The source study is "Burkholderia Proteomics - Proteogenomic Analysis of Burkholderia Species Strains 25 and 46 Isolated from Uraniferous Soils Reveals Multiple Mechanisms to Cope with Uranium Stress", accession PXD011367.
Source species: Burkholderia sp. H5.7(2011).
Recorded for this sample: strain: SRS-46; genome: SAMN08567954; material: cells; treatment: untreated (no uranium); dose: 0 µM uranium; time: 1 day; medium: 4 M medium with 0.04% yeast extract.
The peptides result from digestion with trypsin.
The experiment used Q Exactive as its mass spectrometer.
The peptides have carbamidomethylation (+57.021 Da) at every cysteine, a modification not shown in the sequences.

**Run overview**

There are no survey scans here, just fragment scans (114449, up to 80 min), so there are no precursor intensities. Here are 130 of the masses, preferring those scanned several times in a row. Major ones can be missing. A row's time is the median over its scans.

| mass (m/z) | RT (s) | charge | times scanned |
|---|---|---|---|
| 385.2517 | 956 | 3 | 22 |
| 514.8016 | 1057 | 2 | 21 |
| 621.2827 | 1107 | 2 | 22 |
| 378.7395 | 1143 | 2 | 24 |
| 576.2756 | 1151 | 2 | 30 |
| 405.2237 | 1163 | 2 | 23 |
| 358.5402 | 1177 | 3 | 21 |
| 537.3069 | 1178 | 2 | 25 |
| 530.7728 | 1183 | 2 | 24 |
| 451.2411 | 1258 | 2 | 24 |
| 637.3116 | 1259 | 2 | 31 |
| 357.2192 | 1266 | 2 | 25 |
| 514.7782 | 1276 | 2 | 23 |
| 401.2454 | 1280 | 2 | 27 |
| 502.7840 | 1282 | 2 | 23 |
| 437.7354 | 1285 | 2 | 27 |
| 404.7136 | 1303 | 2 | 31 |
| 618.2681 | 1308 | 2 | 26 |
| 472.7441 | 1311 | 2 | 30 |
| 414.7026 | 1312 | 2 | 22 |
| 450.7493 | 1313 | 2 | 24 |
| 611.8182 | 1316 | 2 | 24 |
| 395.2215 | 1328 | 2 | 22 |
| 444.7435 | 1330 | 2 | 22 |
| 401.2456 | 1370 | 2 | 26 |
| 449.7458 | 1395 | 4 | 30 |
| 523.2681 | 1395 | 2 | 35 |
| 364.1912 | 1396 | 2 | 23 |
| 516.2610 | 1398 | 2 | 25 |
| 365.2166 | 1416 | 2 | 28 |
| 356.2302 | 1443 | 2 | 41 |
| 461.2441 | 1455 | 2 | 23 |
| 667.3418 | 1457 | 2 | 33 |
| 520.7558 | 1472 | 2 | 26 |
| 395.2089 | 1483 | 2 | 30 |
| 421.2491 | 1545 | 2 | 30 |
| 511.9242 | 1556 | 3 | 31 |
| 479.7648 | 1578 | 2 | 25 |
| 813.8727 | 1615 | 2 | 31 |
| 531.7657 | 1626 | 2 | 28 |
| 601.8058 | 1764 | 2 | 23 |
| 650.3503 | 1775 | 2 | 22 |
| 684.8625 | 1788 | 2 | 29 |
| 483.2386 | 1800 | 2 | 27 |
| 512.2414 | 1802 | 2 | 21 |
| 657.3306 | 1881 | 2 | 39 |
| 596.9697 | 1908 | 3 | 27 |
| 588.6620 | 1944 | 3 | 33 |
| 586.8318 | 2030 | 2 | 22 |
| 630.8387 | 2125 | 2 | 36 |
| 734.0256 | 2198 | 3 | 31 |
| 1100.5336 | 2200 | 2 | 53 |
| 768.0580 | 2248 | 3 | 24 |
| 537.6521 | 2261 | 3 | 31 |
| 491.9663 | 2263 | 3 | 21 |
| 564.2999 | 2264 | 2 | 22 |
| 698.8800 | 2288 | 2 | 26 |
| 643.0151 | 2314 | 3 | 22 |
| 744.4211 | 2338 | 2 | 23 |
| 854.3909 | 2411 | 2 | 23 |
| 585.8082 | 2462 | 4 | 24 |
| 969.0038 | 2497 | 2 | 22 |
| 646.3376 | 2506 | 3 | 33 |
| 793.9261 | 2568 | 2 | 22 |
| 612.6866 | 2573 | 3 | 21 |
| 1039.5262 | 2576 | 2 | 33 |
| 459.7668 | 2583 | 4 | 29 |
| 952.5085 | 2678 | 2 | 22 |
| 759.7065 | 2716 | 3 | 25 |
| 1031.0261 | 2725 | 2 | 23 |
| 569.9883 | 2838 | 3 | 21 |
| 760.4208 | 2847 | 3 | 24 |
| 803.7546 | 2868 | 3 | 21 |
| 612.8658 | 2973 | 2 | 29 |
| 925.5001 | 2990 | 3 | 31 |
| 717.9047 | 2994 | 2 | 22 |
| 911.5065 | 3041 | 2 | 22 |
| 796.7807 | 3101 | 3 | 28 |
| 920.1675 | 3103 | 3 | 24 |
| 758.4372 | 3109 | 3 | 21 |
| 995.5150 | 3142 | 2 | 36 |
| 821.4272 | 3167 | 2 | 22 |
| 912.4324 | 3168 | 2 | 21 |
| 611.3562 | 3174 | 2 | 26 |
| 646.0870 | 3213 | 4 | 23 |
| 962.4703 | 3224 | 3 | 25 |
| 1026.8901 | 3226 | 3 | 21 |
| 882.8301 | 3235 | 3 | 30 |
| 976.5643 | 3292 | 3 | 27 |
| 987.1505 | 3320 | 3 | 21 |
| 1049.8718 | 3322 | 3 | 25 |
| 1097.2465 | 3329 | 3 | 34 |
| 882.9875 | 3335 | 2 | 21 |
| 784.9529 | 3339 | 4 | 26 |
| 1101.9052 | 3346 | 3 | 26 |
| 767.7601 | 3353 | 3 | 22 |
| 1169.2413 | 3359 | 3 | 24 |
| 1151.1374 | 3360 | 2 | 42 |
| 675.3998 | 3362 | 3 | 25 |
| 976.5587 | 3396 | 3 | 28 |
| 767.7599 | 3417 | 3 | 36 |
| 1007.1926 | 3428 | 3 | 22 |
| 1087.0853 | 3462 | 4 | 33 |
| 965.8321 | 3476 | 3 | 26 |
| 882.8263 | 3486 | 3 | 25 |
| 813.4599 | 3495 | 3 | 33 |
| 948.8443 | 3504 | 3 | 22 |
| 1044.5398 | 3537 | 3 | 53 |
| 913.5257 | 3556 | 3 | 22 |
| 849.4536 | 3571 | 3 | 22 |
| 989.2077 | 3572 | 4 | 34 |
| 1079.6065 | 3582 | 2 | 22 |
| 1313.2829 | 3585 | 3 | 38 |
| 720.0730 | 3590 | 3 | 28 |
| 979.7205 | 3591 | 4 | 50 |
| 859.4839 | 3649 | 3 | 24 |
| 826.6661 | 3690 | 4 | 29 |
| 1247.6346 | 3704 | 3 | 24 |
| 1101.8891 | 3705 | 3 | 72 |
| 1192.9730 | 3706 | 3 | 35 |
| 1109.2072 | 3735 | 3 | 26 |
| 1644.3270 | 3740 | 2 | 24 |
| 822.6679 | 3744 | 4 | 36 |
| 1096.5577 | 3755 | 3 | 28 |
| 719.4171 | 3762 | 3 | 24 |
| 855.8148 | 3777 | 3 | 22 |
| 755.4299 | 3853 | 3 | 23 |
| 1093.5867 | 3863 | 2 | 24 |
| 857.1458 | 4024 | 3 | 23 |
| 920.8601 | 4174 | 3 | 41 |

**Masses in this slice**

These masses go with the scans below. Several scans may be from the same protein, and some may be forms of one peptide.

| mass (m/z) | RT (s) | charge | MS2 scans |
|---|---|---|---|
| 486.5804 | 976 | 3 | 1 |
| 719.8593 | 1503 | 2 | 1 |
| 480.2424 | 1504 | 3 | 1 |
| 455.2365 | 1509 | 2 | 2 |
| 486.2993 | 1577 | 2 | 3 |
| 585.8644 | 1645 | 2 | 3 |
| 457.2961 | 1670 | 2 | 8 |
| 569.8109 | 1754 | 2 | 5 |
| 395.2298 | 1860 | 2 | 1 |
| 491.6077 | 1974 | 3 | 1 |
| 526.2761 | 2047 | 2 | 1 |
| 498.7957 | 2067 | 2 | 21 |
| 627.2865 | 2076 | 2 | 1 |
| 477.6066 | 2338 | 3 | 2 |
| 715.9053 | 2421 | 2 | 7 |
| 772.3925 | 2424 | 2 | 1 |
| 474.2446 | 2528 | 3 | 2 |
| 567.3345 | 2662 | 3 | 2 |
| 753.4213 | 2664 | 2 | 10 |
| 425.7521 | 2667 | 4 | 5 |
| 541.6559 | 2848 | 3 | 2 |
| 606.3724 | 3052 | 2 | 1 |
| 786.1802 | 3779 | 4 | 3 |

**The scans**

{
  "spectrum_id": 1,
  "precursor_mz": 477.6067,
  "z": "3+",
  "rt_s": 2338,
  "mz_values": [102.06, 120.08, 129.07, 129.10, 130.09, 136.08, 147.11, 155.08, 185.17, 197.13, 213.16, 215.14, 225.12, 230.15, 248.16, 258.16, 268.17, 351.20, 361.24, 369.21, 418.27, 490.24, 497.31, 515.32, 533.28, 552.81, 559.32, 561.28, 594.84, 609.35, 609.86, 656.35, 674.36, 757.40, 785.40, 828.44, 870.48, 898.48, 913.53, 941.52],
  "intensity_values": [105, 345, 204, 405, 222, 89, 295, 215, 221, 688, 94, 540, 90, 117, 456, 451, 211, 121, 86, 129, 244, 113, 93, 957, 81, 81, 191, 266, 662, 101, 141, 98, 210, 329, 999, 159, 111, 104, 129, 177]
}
ID: EIAFRGEIPGLTK
ID confidence: very strong
Source protein: Small ribosomal subunit protein uS14 (rpsN, A0A095FZ75, Burkholderia cepacia)
Fragment annotation: 147.11 y1; 248.16 y2; 361.24 y3; 418.27 y4; 515.32 y5; 258.16 y5++; 559.32 y10++; 594.84 y11++; 674.36 b6; 129.10 y1-H2O; 130.09 y1-NH3; 230.15 y2-H2O; 497.31 y5-H2O; 225.12 b2-H2O; 656.35 b6-H2O; 785.40 b7-H2O; 898.48 b8-H2O; 102.06 a1; 215.14 a2; 155.08 int PG; 268.17 int IPG; 369.21 int PGLT; 490.24 int FRGE; 120.08 Imm-F

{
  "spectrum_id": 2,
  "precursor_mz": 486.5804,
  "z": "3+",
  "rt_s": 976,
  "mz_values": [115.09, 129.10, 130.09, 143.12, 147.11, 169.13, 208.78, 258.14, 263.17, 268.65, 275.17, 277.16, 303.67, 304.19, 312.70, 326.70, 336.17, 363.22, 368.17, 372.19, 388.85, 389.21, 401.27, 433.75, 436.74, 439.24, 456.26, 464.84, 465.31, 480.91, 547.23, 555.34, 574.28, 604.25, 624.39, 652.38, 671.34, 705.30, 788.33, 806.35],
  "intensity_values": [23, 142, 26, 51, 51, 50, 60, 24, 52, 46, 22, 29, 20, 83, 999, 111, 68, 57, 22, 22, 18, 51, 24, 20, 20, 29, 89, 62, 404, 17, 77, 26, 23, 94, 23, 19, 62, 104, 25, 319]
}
ID: EKNRWEEPNQK
ID confidence: weak
Source protein: Complement C3 (C3, Q2UVX4, Bos taurus), a common contaminant, if the peptide is right
Fragment annotation: 147.11 y1; 275.17 y2; 389.21 y3; 258.14 b2; 372.19 b3; 129.10 y1-H2O; 130.09 y1-NH3

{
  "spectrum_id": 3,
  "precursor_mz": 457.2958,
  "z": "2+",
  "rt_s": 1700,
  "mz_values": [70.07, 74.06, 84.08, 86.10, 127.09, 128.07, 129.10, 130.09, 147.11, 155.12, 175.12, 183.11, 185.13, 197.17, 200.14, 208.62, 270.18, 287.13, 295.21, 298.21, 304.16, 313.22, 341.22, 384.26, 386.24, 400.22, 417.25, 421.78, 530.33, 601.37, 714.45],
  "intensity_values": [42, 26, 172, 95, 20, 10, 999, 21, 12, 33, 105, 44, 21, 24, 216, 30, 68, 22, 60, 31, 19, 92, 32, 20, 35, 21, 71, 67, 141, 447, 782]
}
ID: AKLALIER
ID confidence: very strong
Source protein: Small ribosomal subunit protein uS14 (rpsN, A0A095FZ75, Burkholderia cepacia)
Fragment annotation: 175.12 y1; 304.16 y2; 417.25 y3; 530.33 y4; 601.37 y5; 714.45 y6; 421.78 y7++; 200.14 b2; 313.22 b3; 384.26 b4; 287.13 y2-NH3; 400.22 y3-NH3; 183.11 b2-NH3; 295.21 b3-H2O; 185.13 int LA; 298.21 int LAL; 84.08 Imm-K-NH3; 86.10 Imm-L/I

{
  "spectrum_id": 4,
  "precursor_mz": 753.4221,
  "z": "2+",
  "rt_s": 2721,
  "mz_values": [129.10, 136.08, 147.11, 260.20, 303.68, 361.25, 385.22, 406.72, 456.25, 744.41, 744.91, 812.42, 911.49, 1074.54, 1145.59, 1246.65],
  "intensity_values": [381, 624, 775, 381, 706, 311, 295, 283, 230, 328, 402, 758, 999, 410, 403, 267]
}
ID: AQGAAFDKTLAATLK
ID confidence: moderate
Also possible: GTLGRLLFSADDIK [very weak]
Source protein: Sugar (And other) transporter family protein (DM43_5473, A0AA89CJ34, Burkholderia cepacia), if the peptide is right
Fragment annotation for the first candidate: 147.11 y1; 260.20 y2; 361.25 y3; 1074.54 b11; 1145.59 b12; 1246.65 b13; 129.10 y1-H2O; 744.41 p-H2O++; 744.91 p-NH3++

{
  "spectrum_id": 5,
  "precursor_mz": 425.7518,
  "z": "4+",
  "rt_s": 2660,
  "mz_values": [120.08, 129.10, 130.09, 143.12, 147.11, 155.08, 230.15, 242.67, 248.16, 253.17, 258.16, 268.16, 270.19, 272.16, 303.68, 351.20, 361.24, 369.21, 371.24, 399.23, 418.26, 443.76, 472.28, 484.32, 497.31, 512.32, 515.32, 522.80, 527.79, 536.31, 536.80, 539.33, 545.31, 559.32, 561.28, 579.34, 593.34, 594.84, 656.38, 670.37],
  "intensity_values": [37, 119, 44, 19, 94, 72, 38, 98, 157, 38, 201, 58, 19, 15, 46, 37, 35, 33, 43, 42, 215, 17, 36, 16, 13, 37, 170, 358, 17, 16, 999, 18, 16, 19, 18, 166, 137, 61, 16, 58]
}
Relative to scan 1, this peptide measures about 269.18 Da heavier. Recurring here: scan 1's y1, y2, y3, y4, y5, y5++, y10++ and y11++.
ID: IREIAFRGEIPGLTK
ID confidence: very strong
Source protein: Small ribosomal subunit protein uS14 (rpsN, A0A095FZ75, Burkholderia cepacia)
Fragment annotation: 147.11 y1; 248.16 y2; 361.24 y3; 418.26 y4; 515.32 y5; 258.16 y5++; 559.32 y10++; 594.84 y11++; 270.19 b2; 399.23 b3; 512.32 b4; 443.76 b7++; 472.28 b8++; 536.80 b9++; 593.34 b10++; 670.37 b12++; 129.10 y1-H2O; 130.09 y1-NH3; 230.15 y2-H2O; 497.31 y5-H2O; 253.17 b2-NH3; 527.79 b9-H2O++; 371.24 a3; 484.32 a4; 155.08 int PG; 268.16 int IPG; 272.16 int GLT; 369.21 int PGLT; 120.08 Imm-F

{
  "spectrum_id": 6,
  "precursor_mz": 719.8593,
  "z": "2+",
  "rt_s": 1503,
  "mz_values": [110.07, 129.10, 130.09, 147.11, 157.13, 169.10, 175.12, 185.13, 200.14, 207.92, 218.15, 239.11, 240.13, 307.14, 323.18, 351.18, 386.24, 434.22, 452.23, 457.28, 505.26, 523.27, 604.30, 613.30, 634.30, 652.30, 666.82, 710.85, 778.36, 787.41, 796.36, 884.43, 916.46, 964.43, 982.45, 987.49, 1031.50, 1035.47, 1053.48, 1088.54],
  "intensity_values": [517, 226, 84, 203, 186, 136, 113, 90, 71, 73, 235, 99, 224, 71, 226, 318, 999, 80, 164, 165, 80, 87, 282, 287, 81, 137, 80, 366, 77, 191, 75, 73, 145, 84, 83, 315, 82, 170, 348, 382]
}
ID: GGVHTAEGSWAPAAK
ID confidence: very strong
Source protein: 3-hydroxyacyl-CoA dehydrogenase (BW685_11265, A0A1R1JDJ8, Burkholderia ubonensis)
Fragment annotation: 147.11 y1; 218.15 y2; 386.24 y4; 457.28 y5; 787.41 y8; 916.46 y9; 987.49 y10; 1088.54 y11; 613.30 y12++; 351.18 b4; 452.23 b5; 523.27 b6; 652.30 b7; 796.36 b9; 982.45 b10; 1053.48 b11; 129.10 y1-H2O; 130.09 y1-NH3; 200.14 y2-H2O; 604.30 y12-H2O++; 434.22 b5-H2O; 505.26 b6-H2O; 634.30 b7-H2O; 778.36 b9-H2O; 964.43 b10-H2O; 1035.47 b11-H2O; 323.18 a4; 710.85 p-H2O++; 169.10 int AP; 239.11 int HT; 240.13 int APA; 110.07 Imm-H

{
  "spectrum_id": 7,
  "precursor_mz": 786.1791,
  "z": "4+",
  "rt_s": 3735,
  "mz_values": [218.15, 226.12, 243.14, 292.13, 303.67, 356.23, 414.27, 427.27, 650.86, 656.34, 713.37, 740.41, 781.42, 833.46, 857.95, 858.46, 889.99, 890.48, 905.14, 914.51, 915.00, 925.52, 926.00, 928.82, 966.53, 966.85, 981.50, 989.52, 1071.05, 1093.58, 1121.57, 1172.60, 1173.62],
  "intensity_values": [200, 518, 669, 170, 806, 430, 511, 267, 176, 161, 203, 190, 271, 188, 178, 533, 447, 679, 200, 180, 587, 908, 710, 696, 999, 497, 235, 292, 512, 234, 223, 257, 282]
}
ID: unidentified

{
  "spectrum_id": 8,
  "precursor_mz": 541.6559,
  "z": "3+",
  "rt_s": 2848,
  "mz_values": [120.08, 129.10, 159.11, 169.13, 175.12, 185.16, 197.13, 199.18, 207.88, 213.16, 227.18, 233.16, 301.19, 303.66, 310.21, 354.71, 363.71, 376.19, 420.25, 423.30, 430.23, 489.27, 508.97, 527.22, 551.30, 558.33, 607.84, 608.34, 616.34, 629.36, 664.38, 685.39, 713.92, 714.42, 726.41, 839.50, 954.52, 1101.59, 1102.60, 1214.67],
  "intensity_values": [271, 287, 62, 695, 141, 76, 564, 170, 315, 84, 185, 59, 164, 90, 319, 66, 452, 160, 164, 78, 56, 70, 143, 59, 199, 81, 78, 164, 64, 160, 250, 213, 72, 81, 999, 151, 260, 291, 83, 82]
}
ID: VPVLLFDLPAKEGPK
ID confidence: very strong
Source protein: 3-hydroxyacyl-CoA dehydrogenase (BW685_11265, A0A1R1JDJ8, Burkholderia ubonensis)
Fragment annotation: 301.19 y3; 430.23 y4; 558.33 y5; 629.36 y6; 726.41 y7; 363.71 y7++; 839.50 y8; 420.25 y8++; 954.52 y9; 1101.59 y10; 551.30 y10++; 1214.67 y11; 607.84 y11++; 664.38 y12++; 713.92 y13++; 197.13 b2; 129.10 y1-H2O; 354.71 y7-H2O++; 169.13 a2; 185.16 int VL-CO; 199.18 int LL-CO; 213.16 int VL; 227.18 int LL; 310.21 int PVL; 376.19 int LFD; 423.30 int PVLL; 489.27 int LLFD; 685.39 int PVLLFD; 120.08 Imm-F; 714.42 y13++ 13C

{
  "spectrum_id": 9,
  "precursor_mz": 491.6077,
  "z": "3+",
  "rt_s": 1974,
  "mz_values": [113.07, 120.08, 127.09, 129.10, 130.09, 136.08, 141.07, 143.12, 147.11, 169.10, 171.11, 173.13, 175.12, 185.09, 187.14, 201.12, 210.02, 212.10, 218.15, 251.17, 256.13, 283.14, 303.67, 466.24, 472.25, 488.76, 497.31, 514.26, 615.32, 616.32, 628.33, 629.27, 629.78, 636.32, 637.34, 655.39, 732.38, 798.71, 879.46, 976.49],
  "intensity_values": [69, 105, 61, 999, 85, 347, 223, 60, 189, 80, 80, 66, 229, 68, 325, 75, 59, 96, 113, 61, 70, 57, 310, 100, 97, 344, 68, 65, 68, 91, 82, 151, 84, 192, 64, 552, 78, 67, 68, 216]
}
ID: KLSPAPFGVKDDAK
ID confidence: strong
Source protein: 3-hydroxyacyl-CoA dehydrogenase (BW685_11265, A0A1R1JDJ8, Burkholderia ubonensis)
Fragment annotation: 147.11 y1; 218.15 y2; 732.38 y7; 879.46 y8; 976.49 y9; 488.76 y9++; 616.32 y12++; 497.31 b5; 628.33 b12++; 129.10 y1-H2O; 130.09 y1-NH3; 201.12 y2-NH3; 256.13 int SPA; 120.08 Imm-F

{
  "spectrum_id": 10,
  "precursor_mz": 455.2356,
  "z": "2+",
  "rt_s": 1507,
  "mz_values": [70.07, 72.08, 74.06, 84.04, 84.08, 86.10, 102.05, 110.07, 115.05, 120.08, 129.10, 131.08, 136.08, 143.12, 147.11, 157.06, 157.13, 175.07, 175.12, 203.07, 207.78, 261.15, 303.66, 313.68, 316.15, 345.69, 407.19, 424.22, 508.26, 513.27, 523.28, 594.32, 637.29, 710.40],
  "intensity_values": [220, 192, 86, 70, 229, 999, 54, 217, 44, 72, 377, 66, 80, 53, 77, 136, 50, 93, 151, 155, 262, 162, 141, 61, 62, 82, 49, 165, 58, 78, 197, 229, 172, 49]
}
ID: SDLAVYNK
ID confidence: very strong
Source protein: 3-hydroxyacyl-CoA dehydrogenase (BW685_11265, A0A1R1JDJ8, Burkholderia ubonensis)
Fragment annotation: 147.11 y1; 261.15 y2; 424.22 y3; 523.28 y4; 594.32 y5; 203.07 b2; 316.15 b3; 129.10 y1-H2O; 407.19 y3-NH3; 175.07 a2; 72.08 Imm-V; 84.08 Imm-K-NH3; 86.10 Imm-L/I; 136.08 Imm-Y

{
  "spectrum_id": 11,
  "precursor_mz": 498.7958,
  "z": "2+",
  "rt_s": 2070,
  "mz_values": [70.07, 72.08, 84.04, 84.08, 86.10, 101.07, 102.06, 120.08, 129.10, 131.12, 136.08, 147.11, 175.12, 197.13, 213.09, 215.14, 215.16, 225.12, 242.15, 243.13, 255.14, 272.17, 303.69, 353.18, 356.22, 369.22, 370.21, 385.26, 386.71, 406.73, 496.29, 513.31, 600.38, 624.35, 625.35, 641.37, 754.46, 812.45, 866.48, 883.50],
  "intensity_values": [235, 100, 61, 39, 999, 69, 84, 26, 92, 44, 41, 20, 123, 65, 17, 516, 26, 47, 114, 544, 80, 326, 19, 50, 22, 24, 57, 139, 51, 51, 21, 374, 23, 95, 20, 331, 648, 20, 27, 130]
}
ID: LELQQLPR
ID confidence: very strong
Source protein: Small ribosomal subunit protein uS14 (rpsN, A0A095FZ75, Burkholderia cepacia)
Fragment annotation: 175.12 y1; 272.17 y2; 385.26 y3; 513.31 y4; 641.37 y5; 754.46 y6; 883.50 y7; 243.13 b2; 356.22 b3; 255.14 y2-NH3; 496.29 y4-NH3; 624.35 y5-NH3; 369.22 y6-NH3++; 866.48 y7-NH3; 225.12 b2-H2O; 215.14 a2; 242.15 int LQ; 370.21 int LQQ; 70.07 Imm-P; 84.04 Imm-E-H2O; 86.10 Imm-L/I; 101.07 Imm-Q; 102.06 Imm-E

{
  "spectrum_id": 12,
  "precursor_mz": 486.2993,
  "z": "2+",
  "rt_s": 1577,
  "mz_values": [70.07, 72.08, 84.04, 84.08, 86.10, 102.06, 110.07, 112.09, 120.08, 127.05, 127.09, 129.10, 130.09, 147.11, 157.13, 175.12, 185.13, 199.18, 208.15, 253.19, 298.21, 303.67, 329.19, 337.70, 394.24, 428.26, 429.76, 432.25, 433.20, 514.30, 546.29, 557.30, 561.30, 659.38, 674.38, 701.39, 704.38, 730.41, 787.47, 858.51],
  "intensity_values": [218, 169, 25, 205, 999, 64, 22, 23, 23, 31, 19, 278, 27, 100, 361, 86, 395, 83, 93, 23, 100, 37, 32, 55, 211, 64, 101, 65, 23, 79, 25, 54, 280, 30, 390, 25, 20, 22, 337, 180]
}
ID: LALIEREK
ID confidence: very strong
Source protein: Small ribosomal subunit protein uS14 (rpsN, A0A095FZ75, Burkholderia cepacia)
Fragment annotation: 147.11 y1; 432.25 y3; 561.30 y4; 674.38 y5; 337.70 y5++; 787.47 y6; 394.24 y6++; 858.51 y7; 429.76 y7++; 185.13 b2; 298.21 b3; 129.10 y1-H2O; 130.09 y1-NH3; 157.13 a2; 84.04 Imm-E-H2O; 84.08 Imm-K-NH3; 86.10 Imm-L/I; 102.06 Imm-E; 112.09 Imm-R-NH3

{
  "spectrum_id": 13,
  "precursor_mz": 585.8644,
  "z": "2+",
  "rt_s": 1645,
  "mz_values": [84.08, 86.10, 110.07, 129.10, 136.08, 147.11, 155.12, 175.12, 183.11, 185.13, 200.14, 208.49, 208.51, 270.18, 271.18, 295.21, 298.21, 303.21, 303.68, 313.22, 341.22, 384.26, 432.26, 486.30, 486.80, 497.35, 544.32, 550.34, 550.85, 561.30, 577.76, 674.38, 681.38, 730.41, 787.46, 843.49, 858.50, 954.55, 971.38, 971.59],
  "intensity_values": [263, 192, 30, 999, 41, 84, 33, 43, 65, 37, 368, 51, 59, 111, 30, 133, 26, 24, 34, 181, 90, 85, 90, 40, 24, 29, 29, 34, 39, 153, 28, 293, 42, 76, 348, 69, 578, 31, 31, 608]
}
Compared with scan 12, this peptide measures about 199.13 Da heavier. The peaks in common include that scan's y1, y3, y4, y5, y6 and y7. Shifted by that mass: scan 12's b2 to 384.26 (b4 here), b3 to 497.35 (b5 here).
ID: AKLALIEREK
ID confidence: very strong
Source protein: Small ribosomal subunit protein uS14 (rpsN, A0A095FZ75, Burkholderia cepacia)
Fragment annotation: 147.11 y1; 432.26 y3; 561.30 y4; 674.38 y5; 787.46 y6; 858.50 y7; 971.59 y8; 486.30 y8++; 550.34 y9++; 200.14 b2; 313.22 b3; 384.26 b4; 497.35 b5; 129.10 y1-H2O; 954.55 y8-NH3; 183.11 b2-NH3; 295.21 b3-H2O; 185.13 int LA; 298.21 int LAL; 84.08 Imm-K-NH3; 86.10 Imm-L/I; 550.85 y9++ 13C

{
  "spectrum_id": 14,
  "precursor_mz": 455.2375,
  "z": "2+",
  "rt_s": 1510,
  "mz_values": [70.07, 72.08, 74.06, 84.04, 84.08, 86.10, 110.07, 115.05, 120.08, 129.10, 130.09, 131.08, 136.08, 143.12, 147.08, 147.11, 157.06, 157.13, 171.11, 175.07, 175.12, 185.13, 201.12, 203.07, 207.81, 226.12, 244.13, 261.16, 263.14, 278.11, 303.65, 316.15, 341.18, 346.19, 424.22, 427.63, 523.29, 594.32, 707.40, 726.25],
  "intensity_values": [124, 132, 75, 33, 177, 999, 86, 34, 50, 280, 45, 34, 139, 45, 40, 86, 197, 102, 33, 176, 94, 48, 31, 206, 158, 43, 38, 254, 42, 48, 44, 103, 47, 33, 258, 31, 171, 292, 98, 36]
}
The same precursor as scan 10 and at about the same time. Recurring here: scan 10's b2, b3, y1, y2, y3, y4 and y5.
ID: SDLAVYNK
ID confidence: very strong
Source protein: 3-hydroxyacyl-CoA dehydrogenase (BW685_11265, A0A1R1JDJ8, Burkholderia ubonensis)
Fragment annotation: 147.11 y1; 261.16 y2; 424.22 y3; 523.29 y4; 594.32 y5; 707.40 y6; 203.07 b2; 316.15 b3; 129.10 y1-H2O; 130.09 y1-NH3; 244.13 y2-NH3; 175.07 a2; 143.12 int AV-CO; 157.13 int LA-CO; 171.11 int AV; 185.13 int LA; 278.11 int YN; 72.08 Imm-V; 84.08 Imm-K-NH3; 86.10 Imm-L/I; 136.08 Imm-Y

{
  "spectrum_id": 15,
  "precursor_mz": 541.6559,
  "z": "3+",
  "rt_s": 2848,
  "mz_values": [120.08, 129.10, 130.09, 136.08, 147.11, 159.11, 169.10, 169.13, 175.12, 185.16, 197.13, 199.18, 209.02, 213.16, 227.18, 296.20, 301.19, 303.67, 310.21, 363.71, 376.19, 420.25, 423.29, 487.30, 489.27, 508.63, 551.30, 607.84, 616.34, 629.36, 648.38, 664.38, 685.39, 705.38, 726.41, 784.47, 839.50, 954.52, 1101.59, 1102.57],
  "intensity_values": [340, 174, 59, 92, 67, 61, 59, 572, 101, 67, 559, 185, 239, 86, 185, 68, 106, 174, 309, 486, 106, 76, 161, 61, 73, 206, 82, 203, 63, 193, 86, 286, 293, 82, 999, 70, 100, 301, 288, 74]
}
The same precursor as scan 8 and at about the same time. Shared peaks include that scan's y7++, y8, y8++, y9, y10, y10++, y11++ and y12++.
ID: VPVLLFDLPAKEGPK
ID confidence: very strong
Source protein: 3-hydroxyacyl-CoA dehydrogenase (BW685_11265, A0A1R1JDJ8, Burkholderia ubonensis)
Fragment annotation: 147.11 y1; 301.19 y3; 629.36 y6; 726.41 y7; 363.71 y7++; 839.50 y8; 420.25 y8++; 954.52 y9; 1101.59 y10; 551.30 y10++; 607.84 y11++; 664.38 y12++; 508.63 y14+++; 197.13 b2; 296.20 b3; 784.47 b7; 129.10 y1-H2O; 130.09 y1-NH3; 169.13 a2; 169.10 int PA; 185.16 int VL-CO; 199.18 int LL-CO; 213.16 int VL; 227.18 int LL; 310.21 int PVL; 376.19 int LFD; 423.29 int PVLL; 489.27 int LLFD; 685.39 int PVLLFD; 120.08 Imm-F

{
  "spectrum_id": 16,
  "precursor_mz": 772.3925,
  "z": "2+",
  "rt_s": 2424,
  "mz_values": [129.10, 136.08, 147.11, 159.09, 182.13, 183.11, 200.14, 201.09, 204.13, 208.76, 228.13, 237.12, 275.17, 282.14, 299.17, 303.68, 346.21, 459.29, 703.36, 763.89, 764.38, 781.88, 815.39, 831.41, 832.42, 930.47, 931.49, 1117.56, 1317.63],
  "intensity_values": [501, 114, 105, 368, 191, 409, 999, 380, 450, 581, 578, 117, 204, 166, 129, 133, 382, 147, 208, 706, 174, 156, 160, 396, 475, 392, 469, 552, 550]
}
ID: QVAEWVQEDIAAGK
ID confidence: very strong
Source protein: 3-hydroxyacyl-CoA dehydrogenase (BW685_11265, A0A1R1JDJ8, Burkholderia ubonensis)
Fragment annotation: 147.11 y1; 204.13 y2; 275.17 y3; 346.21 y4; 459.29 y5; 703.36 y7; 831.41 y8; 228.13 b2; 299.17 b3; 129.10 y1-H2O; 282.14 b3-NH3; 200.14 a2; 201.09 int AE; 159.09 Imm-W

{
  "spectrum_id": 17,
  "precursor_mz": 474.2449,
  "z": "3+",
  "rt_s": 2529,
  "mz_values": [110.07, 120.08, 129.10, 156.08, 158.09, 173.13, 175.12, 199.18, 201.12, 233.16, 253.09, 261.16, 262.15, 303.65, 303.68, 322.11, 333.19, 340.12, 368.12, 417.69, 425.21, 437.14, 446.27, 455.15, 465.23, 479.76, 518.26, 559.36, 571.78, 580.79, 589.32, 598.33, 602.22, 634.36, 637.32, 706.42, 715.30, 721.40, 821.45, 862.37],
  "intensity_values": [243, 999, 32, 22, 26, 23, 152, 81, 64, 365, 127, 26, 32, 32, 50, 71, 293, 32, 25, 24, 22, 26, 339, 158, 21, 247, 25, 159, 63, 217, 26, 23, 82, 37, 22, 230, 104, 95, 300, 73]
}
ID: FISDHDFLIASR
ID confidence: very strong
Source protein: 3-hydroxyacyl-CoA dehydrogenase (BW685_11265, A0A1R1JDJ8, Burkholderia ubonensis)
Fragment annotation: 175.12 y1; 262.15 y2; 333.19 y3; 446.27 y4; 559.36 y5; 706.42 y6; 821.45 y7; 479.76 y8++; 580.79 y10++; 637.32 y11++; 261.16 b2; 715.30 b6; 862.37 b7; 158.09 y1-NH3; 571.78 y10-H2O++; 233.16 a2; 173.13 int IS-CO; 201.12 int IS; 253.09 int DH; 322.11 int SDH-H2O; 340.12 int SDH; 368.12 int DHD; 455.15 int SDHD; 110.07 Imm-H; 120.08 Imm-F

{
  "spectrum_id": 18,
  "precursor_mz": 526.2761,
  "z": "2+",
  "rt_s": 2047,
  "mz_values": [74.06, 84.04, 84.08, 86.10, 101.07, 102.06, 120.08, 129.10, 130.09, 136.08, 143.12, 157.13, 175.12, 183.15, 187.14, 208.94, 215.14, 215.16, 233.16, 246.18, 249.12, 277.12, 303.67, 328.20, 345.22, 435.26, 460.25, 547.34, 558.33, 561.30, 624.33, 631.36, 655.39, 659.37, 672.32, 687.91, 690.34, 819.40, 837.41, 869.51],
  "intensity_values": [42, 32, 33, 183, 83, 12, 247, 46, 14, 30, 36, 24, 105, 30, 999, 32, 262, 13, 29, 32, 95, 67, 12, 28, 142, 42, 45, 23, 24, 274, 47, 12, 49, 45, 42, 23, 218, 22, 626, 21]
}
ID: TLFETDAVR
ID confidence: very strong
Source protein: a variant or close relative of 3-hydroxyacyl-CoA dehydrogenase (BW685_11265, A0A1R1JDJ8, Burkholderia ubonensis)
Fragment annotation: 175.12 y1; 345.22 y3; 460.25 y4; 561.30 y5; 690.34 y6; 837.41 y7; 215.14 b2; 328.20 y3-NH3; 672.32 y6-H2O; 819.40 y7-H2O; 74.06 a1; 187.14 a2; 249.12 int FE-CO; 277.12 int FE; 84.04 Imm-E-H2O; 86.10 Imm-L/I; 102.06 Imm-E; 120.08 Imm-F

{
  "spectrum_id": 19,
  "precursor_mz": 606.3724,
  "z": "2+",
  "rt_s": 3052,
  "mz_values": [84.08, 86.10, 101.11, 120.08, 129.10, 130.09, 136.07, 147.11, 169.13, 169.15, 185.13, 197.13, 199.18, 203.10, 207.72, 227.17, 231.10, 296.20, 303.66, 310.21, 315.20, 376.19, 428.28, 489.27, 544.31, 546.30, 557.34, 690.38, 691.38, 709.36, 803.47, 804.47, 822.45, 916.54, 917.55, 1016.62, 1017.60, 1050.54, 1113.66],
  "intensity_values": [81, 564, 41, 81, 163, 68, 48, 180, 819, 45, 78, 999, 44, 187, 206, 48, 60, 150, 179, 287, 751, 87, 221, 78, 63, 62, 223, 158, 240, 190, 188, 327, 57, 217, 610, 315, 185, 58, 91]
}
Against scan 8, the neutral mass is about 411.22 Da lighter. Shared peaks include scan 8's b2. Shifted by that mass: that scan's y5 to 147.11 (y1 here), y7 to 315.20 (y3 here), y8 to 428.28 (y4 here), y10 to 690.38 (y6 here), y11 to 803.47 (y7 here).
ID: VPVLLFDLPAK
ID confidence: very strong
Source protein: 3-hydroxyacyl-CoA dehydrogenase (BW685_11265, A0A1R1JDJ8, Burkholderia ubonensis)
Fragment annotation: 147.11 y1; 315.20 y3; 428.28 y4; 690.38 y6; 803.47 y7; 916.54 y8; 197.13 b2; 296.20 b3; 129.10 y1-H2O; 130.09 y1-NH3; 169.13 a2; 199.18 int LL-CO; 227.17 int LL; 310.21 int PVL; 376.19 int LFD; 489.27 int LLFD; 84.08 Imm-K-NH3; 86.10 Imm-L/I; 120.08 Imm-F

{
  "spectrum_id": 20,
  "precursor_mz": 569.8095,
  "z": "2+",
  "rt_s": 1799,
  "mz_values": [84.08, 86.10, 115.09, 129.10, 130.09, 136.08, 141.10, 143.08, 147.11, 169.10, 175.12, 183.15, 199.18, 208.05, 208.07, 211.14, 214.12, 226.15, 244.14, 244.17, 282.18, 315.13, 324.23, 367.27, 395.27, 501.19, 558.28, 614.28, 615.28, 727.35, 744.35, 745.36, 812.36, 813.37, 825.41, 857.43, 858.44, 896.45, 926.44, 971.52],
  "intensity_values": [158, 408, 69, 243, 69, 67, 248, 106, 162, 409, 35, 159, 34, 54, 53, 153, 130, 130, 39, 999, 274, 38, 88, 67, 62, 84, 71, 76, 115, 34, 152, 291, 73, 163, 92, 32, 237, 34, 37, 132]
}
ID: APLLGEAGADPK
ID confidence: very strong
Source protein: 3-hydroxyacyl-CoA dehydrogenase (BW685_11265, A0A1R1JDJ8, Burkholderia ubonensis)
Fragment annotation: 147.11 y1; 244.17 y2; 558.28 y6; 744.35 y8; 857.43 y9; 169.10 b2; 282.18 b3; 395.27 b4; 129.10 y1-H2O; 130.09 y1-NH3; 226.15 y2-H2O; 141.10 a2; 367.27 a4; 183.15 int PL-CO; 211.14 int PL; 315.13 int GEAG; 324.23 int PLL; 84.08 Imm-K-NH3; 86.10 Imm-L/I

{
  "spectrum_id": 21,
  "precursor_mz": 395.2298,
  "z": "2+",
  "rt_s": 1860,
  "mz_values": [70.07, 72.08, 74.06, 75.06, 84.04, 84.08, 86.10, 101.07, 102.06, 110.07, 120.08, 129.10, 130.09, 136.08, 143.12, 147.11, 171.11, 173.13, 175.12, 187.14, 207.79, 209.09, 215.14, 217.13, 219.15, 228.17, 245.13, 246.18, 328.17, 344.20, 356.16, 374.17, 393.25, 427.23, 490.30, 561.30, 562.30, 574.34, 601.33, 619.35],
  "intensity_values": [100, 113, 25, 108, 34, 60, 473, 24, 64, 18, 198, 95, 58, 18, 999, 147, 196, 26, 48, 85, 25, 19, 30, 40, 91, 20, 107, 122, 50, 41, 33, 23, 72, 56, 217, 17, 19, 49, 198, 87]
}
ID: GIEPFVK
ID confidence: very strong
Source protein: 3-hydroxyacyl-CoA dehydrogenase (BW685_11265, A0A1R1JDJ8, Burkholderia ubonensis)
Fragment annotation: 147.11 y1; 246.18 y2; 393.25 y3; 490.30 y4; 619.35 y5; 171.11 b2; 129.10 y1-H2O; 130.09 y1-NH3; 228.17 y2-H2O; 601.33 y5-H2O; 143.12 a2; 217.13 int PF-CO; 245.13 int PF; 344.20 int PFV; 356.16 int EPF-H2O; 374.17 int EPF; 70.07 Imm-P; 72.08 Imm-V; 84.04 Imm-E-H2O; 84.08 Imm-K-NH3; 86.10 Imm-L/I; 102.06 Imm-E; 120.08 Imm-F

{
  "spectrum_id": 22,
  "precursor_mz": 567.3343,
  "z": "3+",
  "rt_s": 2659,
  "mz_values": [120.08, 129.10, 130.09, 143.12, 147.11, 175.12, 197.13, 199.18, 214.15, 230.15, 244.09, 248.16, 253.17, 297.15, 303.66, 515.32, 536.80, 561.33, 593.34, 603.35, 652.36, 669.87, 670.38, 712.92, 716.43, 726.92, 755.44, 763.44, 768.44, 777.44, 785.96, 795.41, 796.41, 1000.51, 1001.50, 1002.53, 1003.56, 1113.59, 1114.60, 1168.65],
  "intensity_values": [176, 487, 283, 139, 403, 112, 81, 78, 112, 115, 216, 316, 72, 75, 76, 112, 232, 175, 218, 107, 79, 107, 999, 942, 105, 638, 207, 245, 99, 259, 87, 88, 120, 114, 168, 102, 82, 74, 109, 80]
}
Same neutral mass as scan 5, at another charge and at about the same time. The peaks in common include that scan's b9++, b10++, b12++, y1, y2 and y5.
ID: IREIAFRGEIPGLTK
ID confidence: strong
Source protein: Small ribosomal subunit protein uS14 (rpsN, A0A095FZ75, Burkholderia cepacia)
Fragment annotation: 147.11 y1; 248.16 y2; 515.32 y5; 536.80 b9++; 593.34 b10++; 670.38 b12++; 726.92 b13++; 777.44 b14++; 129.10 y1-H2O; 130.09 y1-NH3; 230.15 y2-H2O; 253.17 b2-NH3; 1168.65 b10-NH3; 768.44 b14-H2O++; 561.33 p-H2O+++; 120.08 Imm-F

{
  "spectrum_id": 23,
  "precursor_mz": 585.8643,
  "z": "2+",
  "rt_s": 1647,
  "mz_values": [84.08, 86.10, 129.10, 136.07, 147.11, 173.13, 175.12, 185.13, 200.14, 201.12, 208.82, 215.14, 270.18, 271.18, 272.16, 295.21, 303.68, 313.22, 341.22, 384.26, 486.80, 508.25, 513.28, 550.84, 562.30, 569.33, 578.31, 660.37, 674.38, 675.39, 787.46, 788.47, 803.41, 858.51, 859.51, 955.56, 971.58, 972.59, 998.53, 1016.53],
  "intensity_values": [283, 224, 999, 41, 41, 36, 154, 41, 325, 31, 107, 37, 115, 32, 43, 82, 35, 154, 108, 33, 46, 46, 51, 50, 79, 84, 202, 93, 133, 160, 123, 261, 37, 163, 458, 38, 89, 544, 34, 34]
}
Same precursor as scan 13 and at about the same time. Shared peaks include scan 13's b2, b3, b4, y1, y5, y6, y7 and y8.
ID: AKLALIEREK
ID confidence: very strong
Source protein: Small ribosomal subunit protein uS14 (rpsN, A0A095FZ75, Burkholderia cepacia)
Fragment annotation: 147.11 y1; 674.38 y5; 787.46 y6; 858.51 y7; 971.58 y8; 200.14 b2; 313.22 b3; 384.26 b4; 129.10 y1-H2O; 295.21 b3-H2O; 84.08 Imm-K-NH3; 86.10 Imm-L/I

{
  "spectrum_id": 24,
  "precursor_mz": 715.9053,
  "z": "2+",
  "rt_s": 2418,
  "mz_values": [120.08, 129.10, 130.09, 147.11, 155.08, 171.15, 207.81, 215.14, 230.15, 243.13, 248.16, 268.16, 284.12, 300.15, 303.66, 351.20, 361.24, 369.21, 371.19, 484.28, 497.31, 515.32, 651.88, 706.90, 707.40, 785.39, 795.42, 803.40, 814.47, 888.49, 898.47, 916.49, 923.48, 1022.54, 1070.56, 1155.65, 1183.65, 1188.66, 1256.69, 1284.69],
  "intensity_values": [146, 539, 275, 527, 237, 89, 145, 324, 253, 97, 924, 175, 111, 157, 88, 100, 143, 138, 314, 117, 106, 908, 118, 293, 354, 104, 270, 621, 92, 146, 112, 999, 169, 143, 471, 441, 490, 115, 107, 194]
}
The same neutral mass as scan 1, in a different charge state. Shared peaks include that scan's y1, y2, y3 and y5.
ID: EIAFRGEIPGLTK
ID confidence: very strong
Source protein: Small ribosomal subunit protein uS14 (rpsN, A0A095FZ75, Burkholderia cepacia)
Fragment annotation: 147.11 y1; 248.16 y2; 361.24 y3; 515.32 y5; 814.47 y8; 1188.66 y11; 243.13 b2; 803.40 b7; 916.49 b8; 1070.56 b10; 1183.65 b11; 1284.69 b12; 129.10 y1-H2O; 130.09 y1-NH3; 230.15 y2-H2O; 497.31 y5-H2O; 785.39 b7-H2O; 898.47 b8-H2O; 215.14 a2; 888.49 a8; 1155.65 a11; 1256.69 a12; 706.90 p-H2O++; 155.08 int PG; 268.16 int IPG; 300.15 int GEI; 369.21 int PGLT; 120.08 Imm-F; 707.40 p-H2O++ 13C

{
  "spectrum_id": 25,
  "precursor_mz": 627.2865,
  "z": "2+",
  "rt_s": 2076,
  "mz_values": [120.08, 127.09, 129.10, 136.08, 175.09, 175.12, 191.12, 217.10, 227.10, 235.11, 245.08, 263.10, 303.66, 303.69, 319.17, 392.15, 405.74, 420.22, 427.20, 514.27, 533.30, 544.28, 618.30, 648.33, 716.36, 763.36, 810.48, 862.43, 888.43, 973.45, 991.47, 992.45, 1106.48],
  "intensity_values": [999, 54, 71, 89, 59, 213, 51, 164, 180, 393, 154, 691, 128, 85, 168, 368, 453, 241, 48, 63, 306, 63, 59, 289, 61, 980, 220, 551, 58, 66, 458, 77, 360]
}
ID: FDEVDDLTGSR
ID confidence: very strong
Source protein: 3-hydroxyacyl-CoA dehydrogenase (BW685_11265, A0A1R1JDJ8, Burkholderia ubonensis)
Fragment annotation: 175.12 y1; 319.17 y3; 420.22 y4; 533.30 y5; 648.33 y6; 763.36 y7; 862.43 y8; 991.47 y9; 1106.48 y10; 263.10 b2; 392.15 b3; 973.45 y9-H2O; 235.11 a2; 245.08 int DE; 120.08 Imm-F

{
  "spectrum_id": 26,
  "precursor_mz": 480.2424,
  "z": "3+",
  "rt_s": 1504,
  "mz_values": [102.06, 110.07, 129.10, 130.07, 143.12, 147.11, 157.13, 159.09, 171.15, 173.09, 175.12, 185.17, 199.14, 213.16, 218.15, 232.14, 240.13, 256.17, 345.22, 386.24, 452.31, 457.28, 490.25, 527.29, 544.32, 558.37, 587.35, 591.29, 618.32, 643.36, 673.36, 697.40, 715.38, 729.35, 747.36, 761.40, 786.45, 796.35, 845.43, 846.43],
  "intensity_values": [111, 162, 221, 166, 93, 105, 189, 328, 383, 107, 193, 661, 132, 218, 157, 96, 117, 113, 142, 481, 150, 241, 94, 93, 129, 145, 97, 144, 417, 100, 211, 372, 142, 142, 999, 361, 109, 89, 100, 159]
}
The same neutral mass as scan 6, at another charge and at about the same time. Recurring here: scan 6's y1, y2, y4 and y5.
ID: GGVHTAEGSWAPAAK
ID confidence: strong
Source protein: 3-hydroxyacyl-CoA dehydrogenase (BW685_11265, A0A1R1JDJ8, Burkholderia ubonensis)
Fragment annotation: 147.11 y1; 218.15 y2; 386.24 y4; 457.28 y5; 643.36 y6; 129.10 y1-H2O; 102.06 Imm-E; 110.07 Imm-H; 159.09 Imm-W

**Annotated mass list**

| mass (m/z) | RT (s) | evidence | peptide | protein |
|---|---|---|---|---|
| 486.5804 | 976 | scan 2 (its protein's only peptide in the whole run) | EKNRWEEPNQK (uncertain) | C3 of Bos taurus, a contaminant, if the peptide is right (rests on one peptide) |
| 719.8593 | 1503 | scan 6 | GGVHTAEGSWAPAAK | 3-hydroxyacyl-CoA dehydrogenase (A0A1R1JDJ8) |
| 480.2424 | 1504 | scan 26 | GGVHTAEGSWAPAAK | 3-hydroxyacyl-CoA dehydrogenase (A0A1R1JDJ8) |
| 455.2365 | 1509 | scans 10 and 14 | SDLAVYNK | 3-hydroxyacyl-CoA dehydrogenase (A0A1R1JDJ8) |
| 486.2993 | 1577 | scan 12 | LALIEREK | rpsN |
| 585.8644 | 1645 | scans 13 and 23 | AKLALIEREK | rpsN |
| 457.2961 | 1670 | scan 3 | AKLALIER | rpsN |
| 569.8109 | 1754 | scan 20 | APLLGEAGADPK | 3-hydroxyacyl-CoA dehydrogenase (A0A1R1JDJ8) |
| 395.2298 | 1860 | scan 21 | GIEPFVK | 3-hydroxyacyl-CoA dehydrogenase (A0A1R1JDJ8) |
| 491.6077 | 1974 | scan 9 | KLSPAPFGVKDDAK | 3-hydroxyacyl-CoA dehydrogenase (A0A1R1JDJ8) |
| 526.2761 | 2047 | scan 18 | TLFETDAVR | a variant or close relative of 3-hydroxyacyl-CoA dehydrogenase (A0A1R1JDJ8) |
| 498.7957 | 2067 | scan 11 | LELQQLPR | rpsN |
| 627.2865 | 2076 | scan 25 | FDEVDDLTGSR | 3-hydroxyacyl-CoA dehydrogenase (A0A1R1JDJ8) |
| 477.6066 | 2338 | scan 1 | EIAFRGEIPGLTK | rpsN |
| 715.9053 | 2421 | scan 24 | EIAFRGEIPGLTK | rpsN |
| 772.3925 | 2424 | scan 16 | QVAEWVQEDIAAGK | 3-hydroxyacyl-CoA dehydrogenase (A0A1R1JDJ8) |
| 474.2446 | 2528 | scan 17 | FISDHDFLIASR | 3-hydroxyacyl-CoA dehydrogenase (A0A1R1JDJ8) |
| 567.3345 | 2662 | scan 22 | IREIAFRGEIPGLTK | rpsN |
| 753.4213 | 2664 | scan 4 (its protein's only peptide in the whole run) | AQGAAFDKTLAATLK (uncertain) | Sugar (And other) transporter family protein (A0AA89CJ34), if the peptide is right (rests on one peptide) |
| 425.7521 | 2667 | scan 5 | IREIAFRGEIPGLTK | rpsN |
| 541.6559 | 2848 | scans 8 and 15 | VPVLLFDLPAKEGPK | 3-hydroxyacyl-CoA dehydrogenase (A0A1R1JDJ8) |
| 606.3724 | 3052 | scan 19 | VPVLLFDLPAK | 3-hydroxyacyl-CoA dehydrogenase (A0A1R1JDJ8) |
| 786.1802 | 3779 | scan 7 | unlabelled | - |

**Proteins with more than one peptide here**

- Scans 1, 3, 5, 11, 12, 13, 22, 23 and 24: 6 peptides of Small ribosomal subunit protein uS14 (rpsN, A0A095FZ75, Burkholderia cepacia). These scans cover residues 2-11, 46-53 and 84-98 of its 101 residues.
- Scans 6, 8, 9, 10, 14, 15, 16, 17, 18, 19, 20, 21, 25 and 26: 11 peptides of 3-hydroxyacyl-CoA dehydrogenase (BW685_11265, A0A1R1JDJ8, Burkholderia ubonensis) or of its close relatives.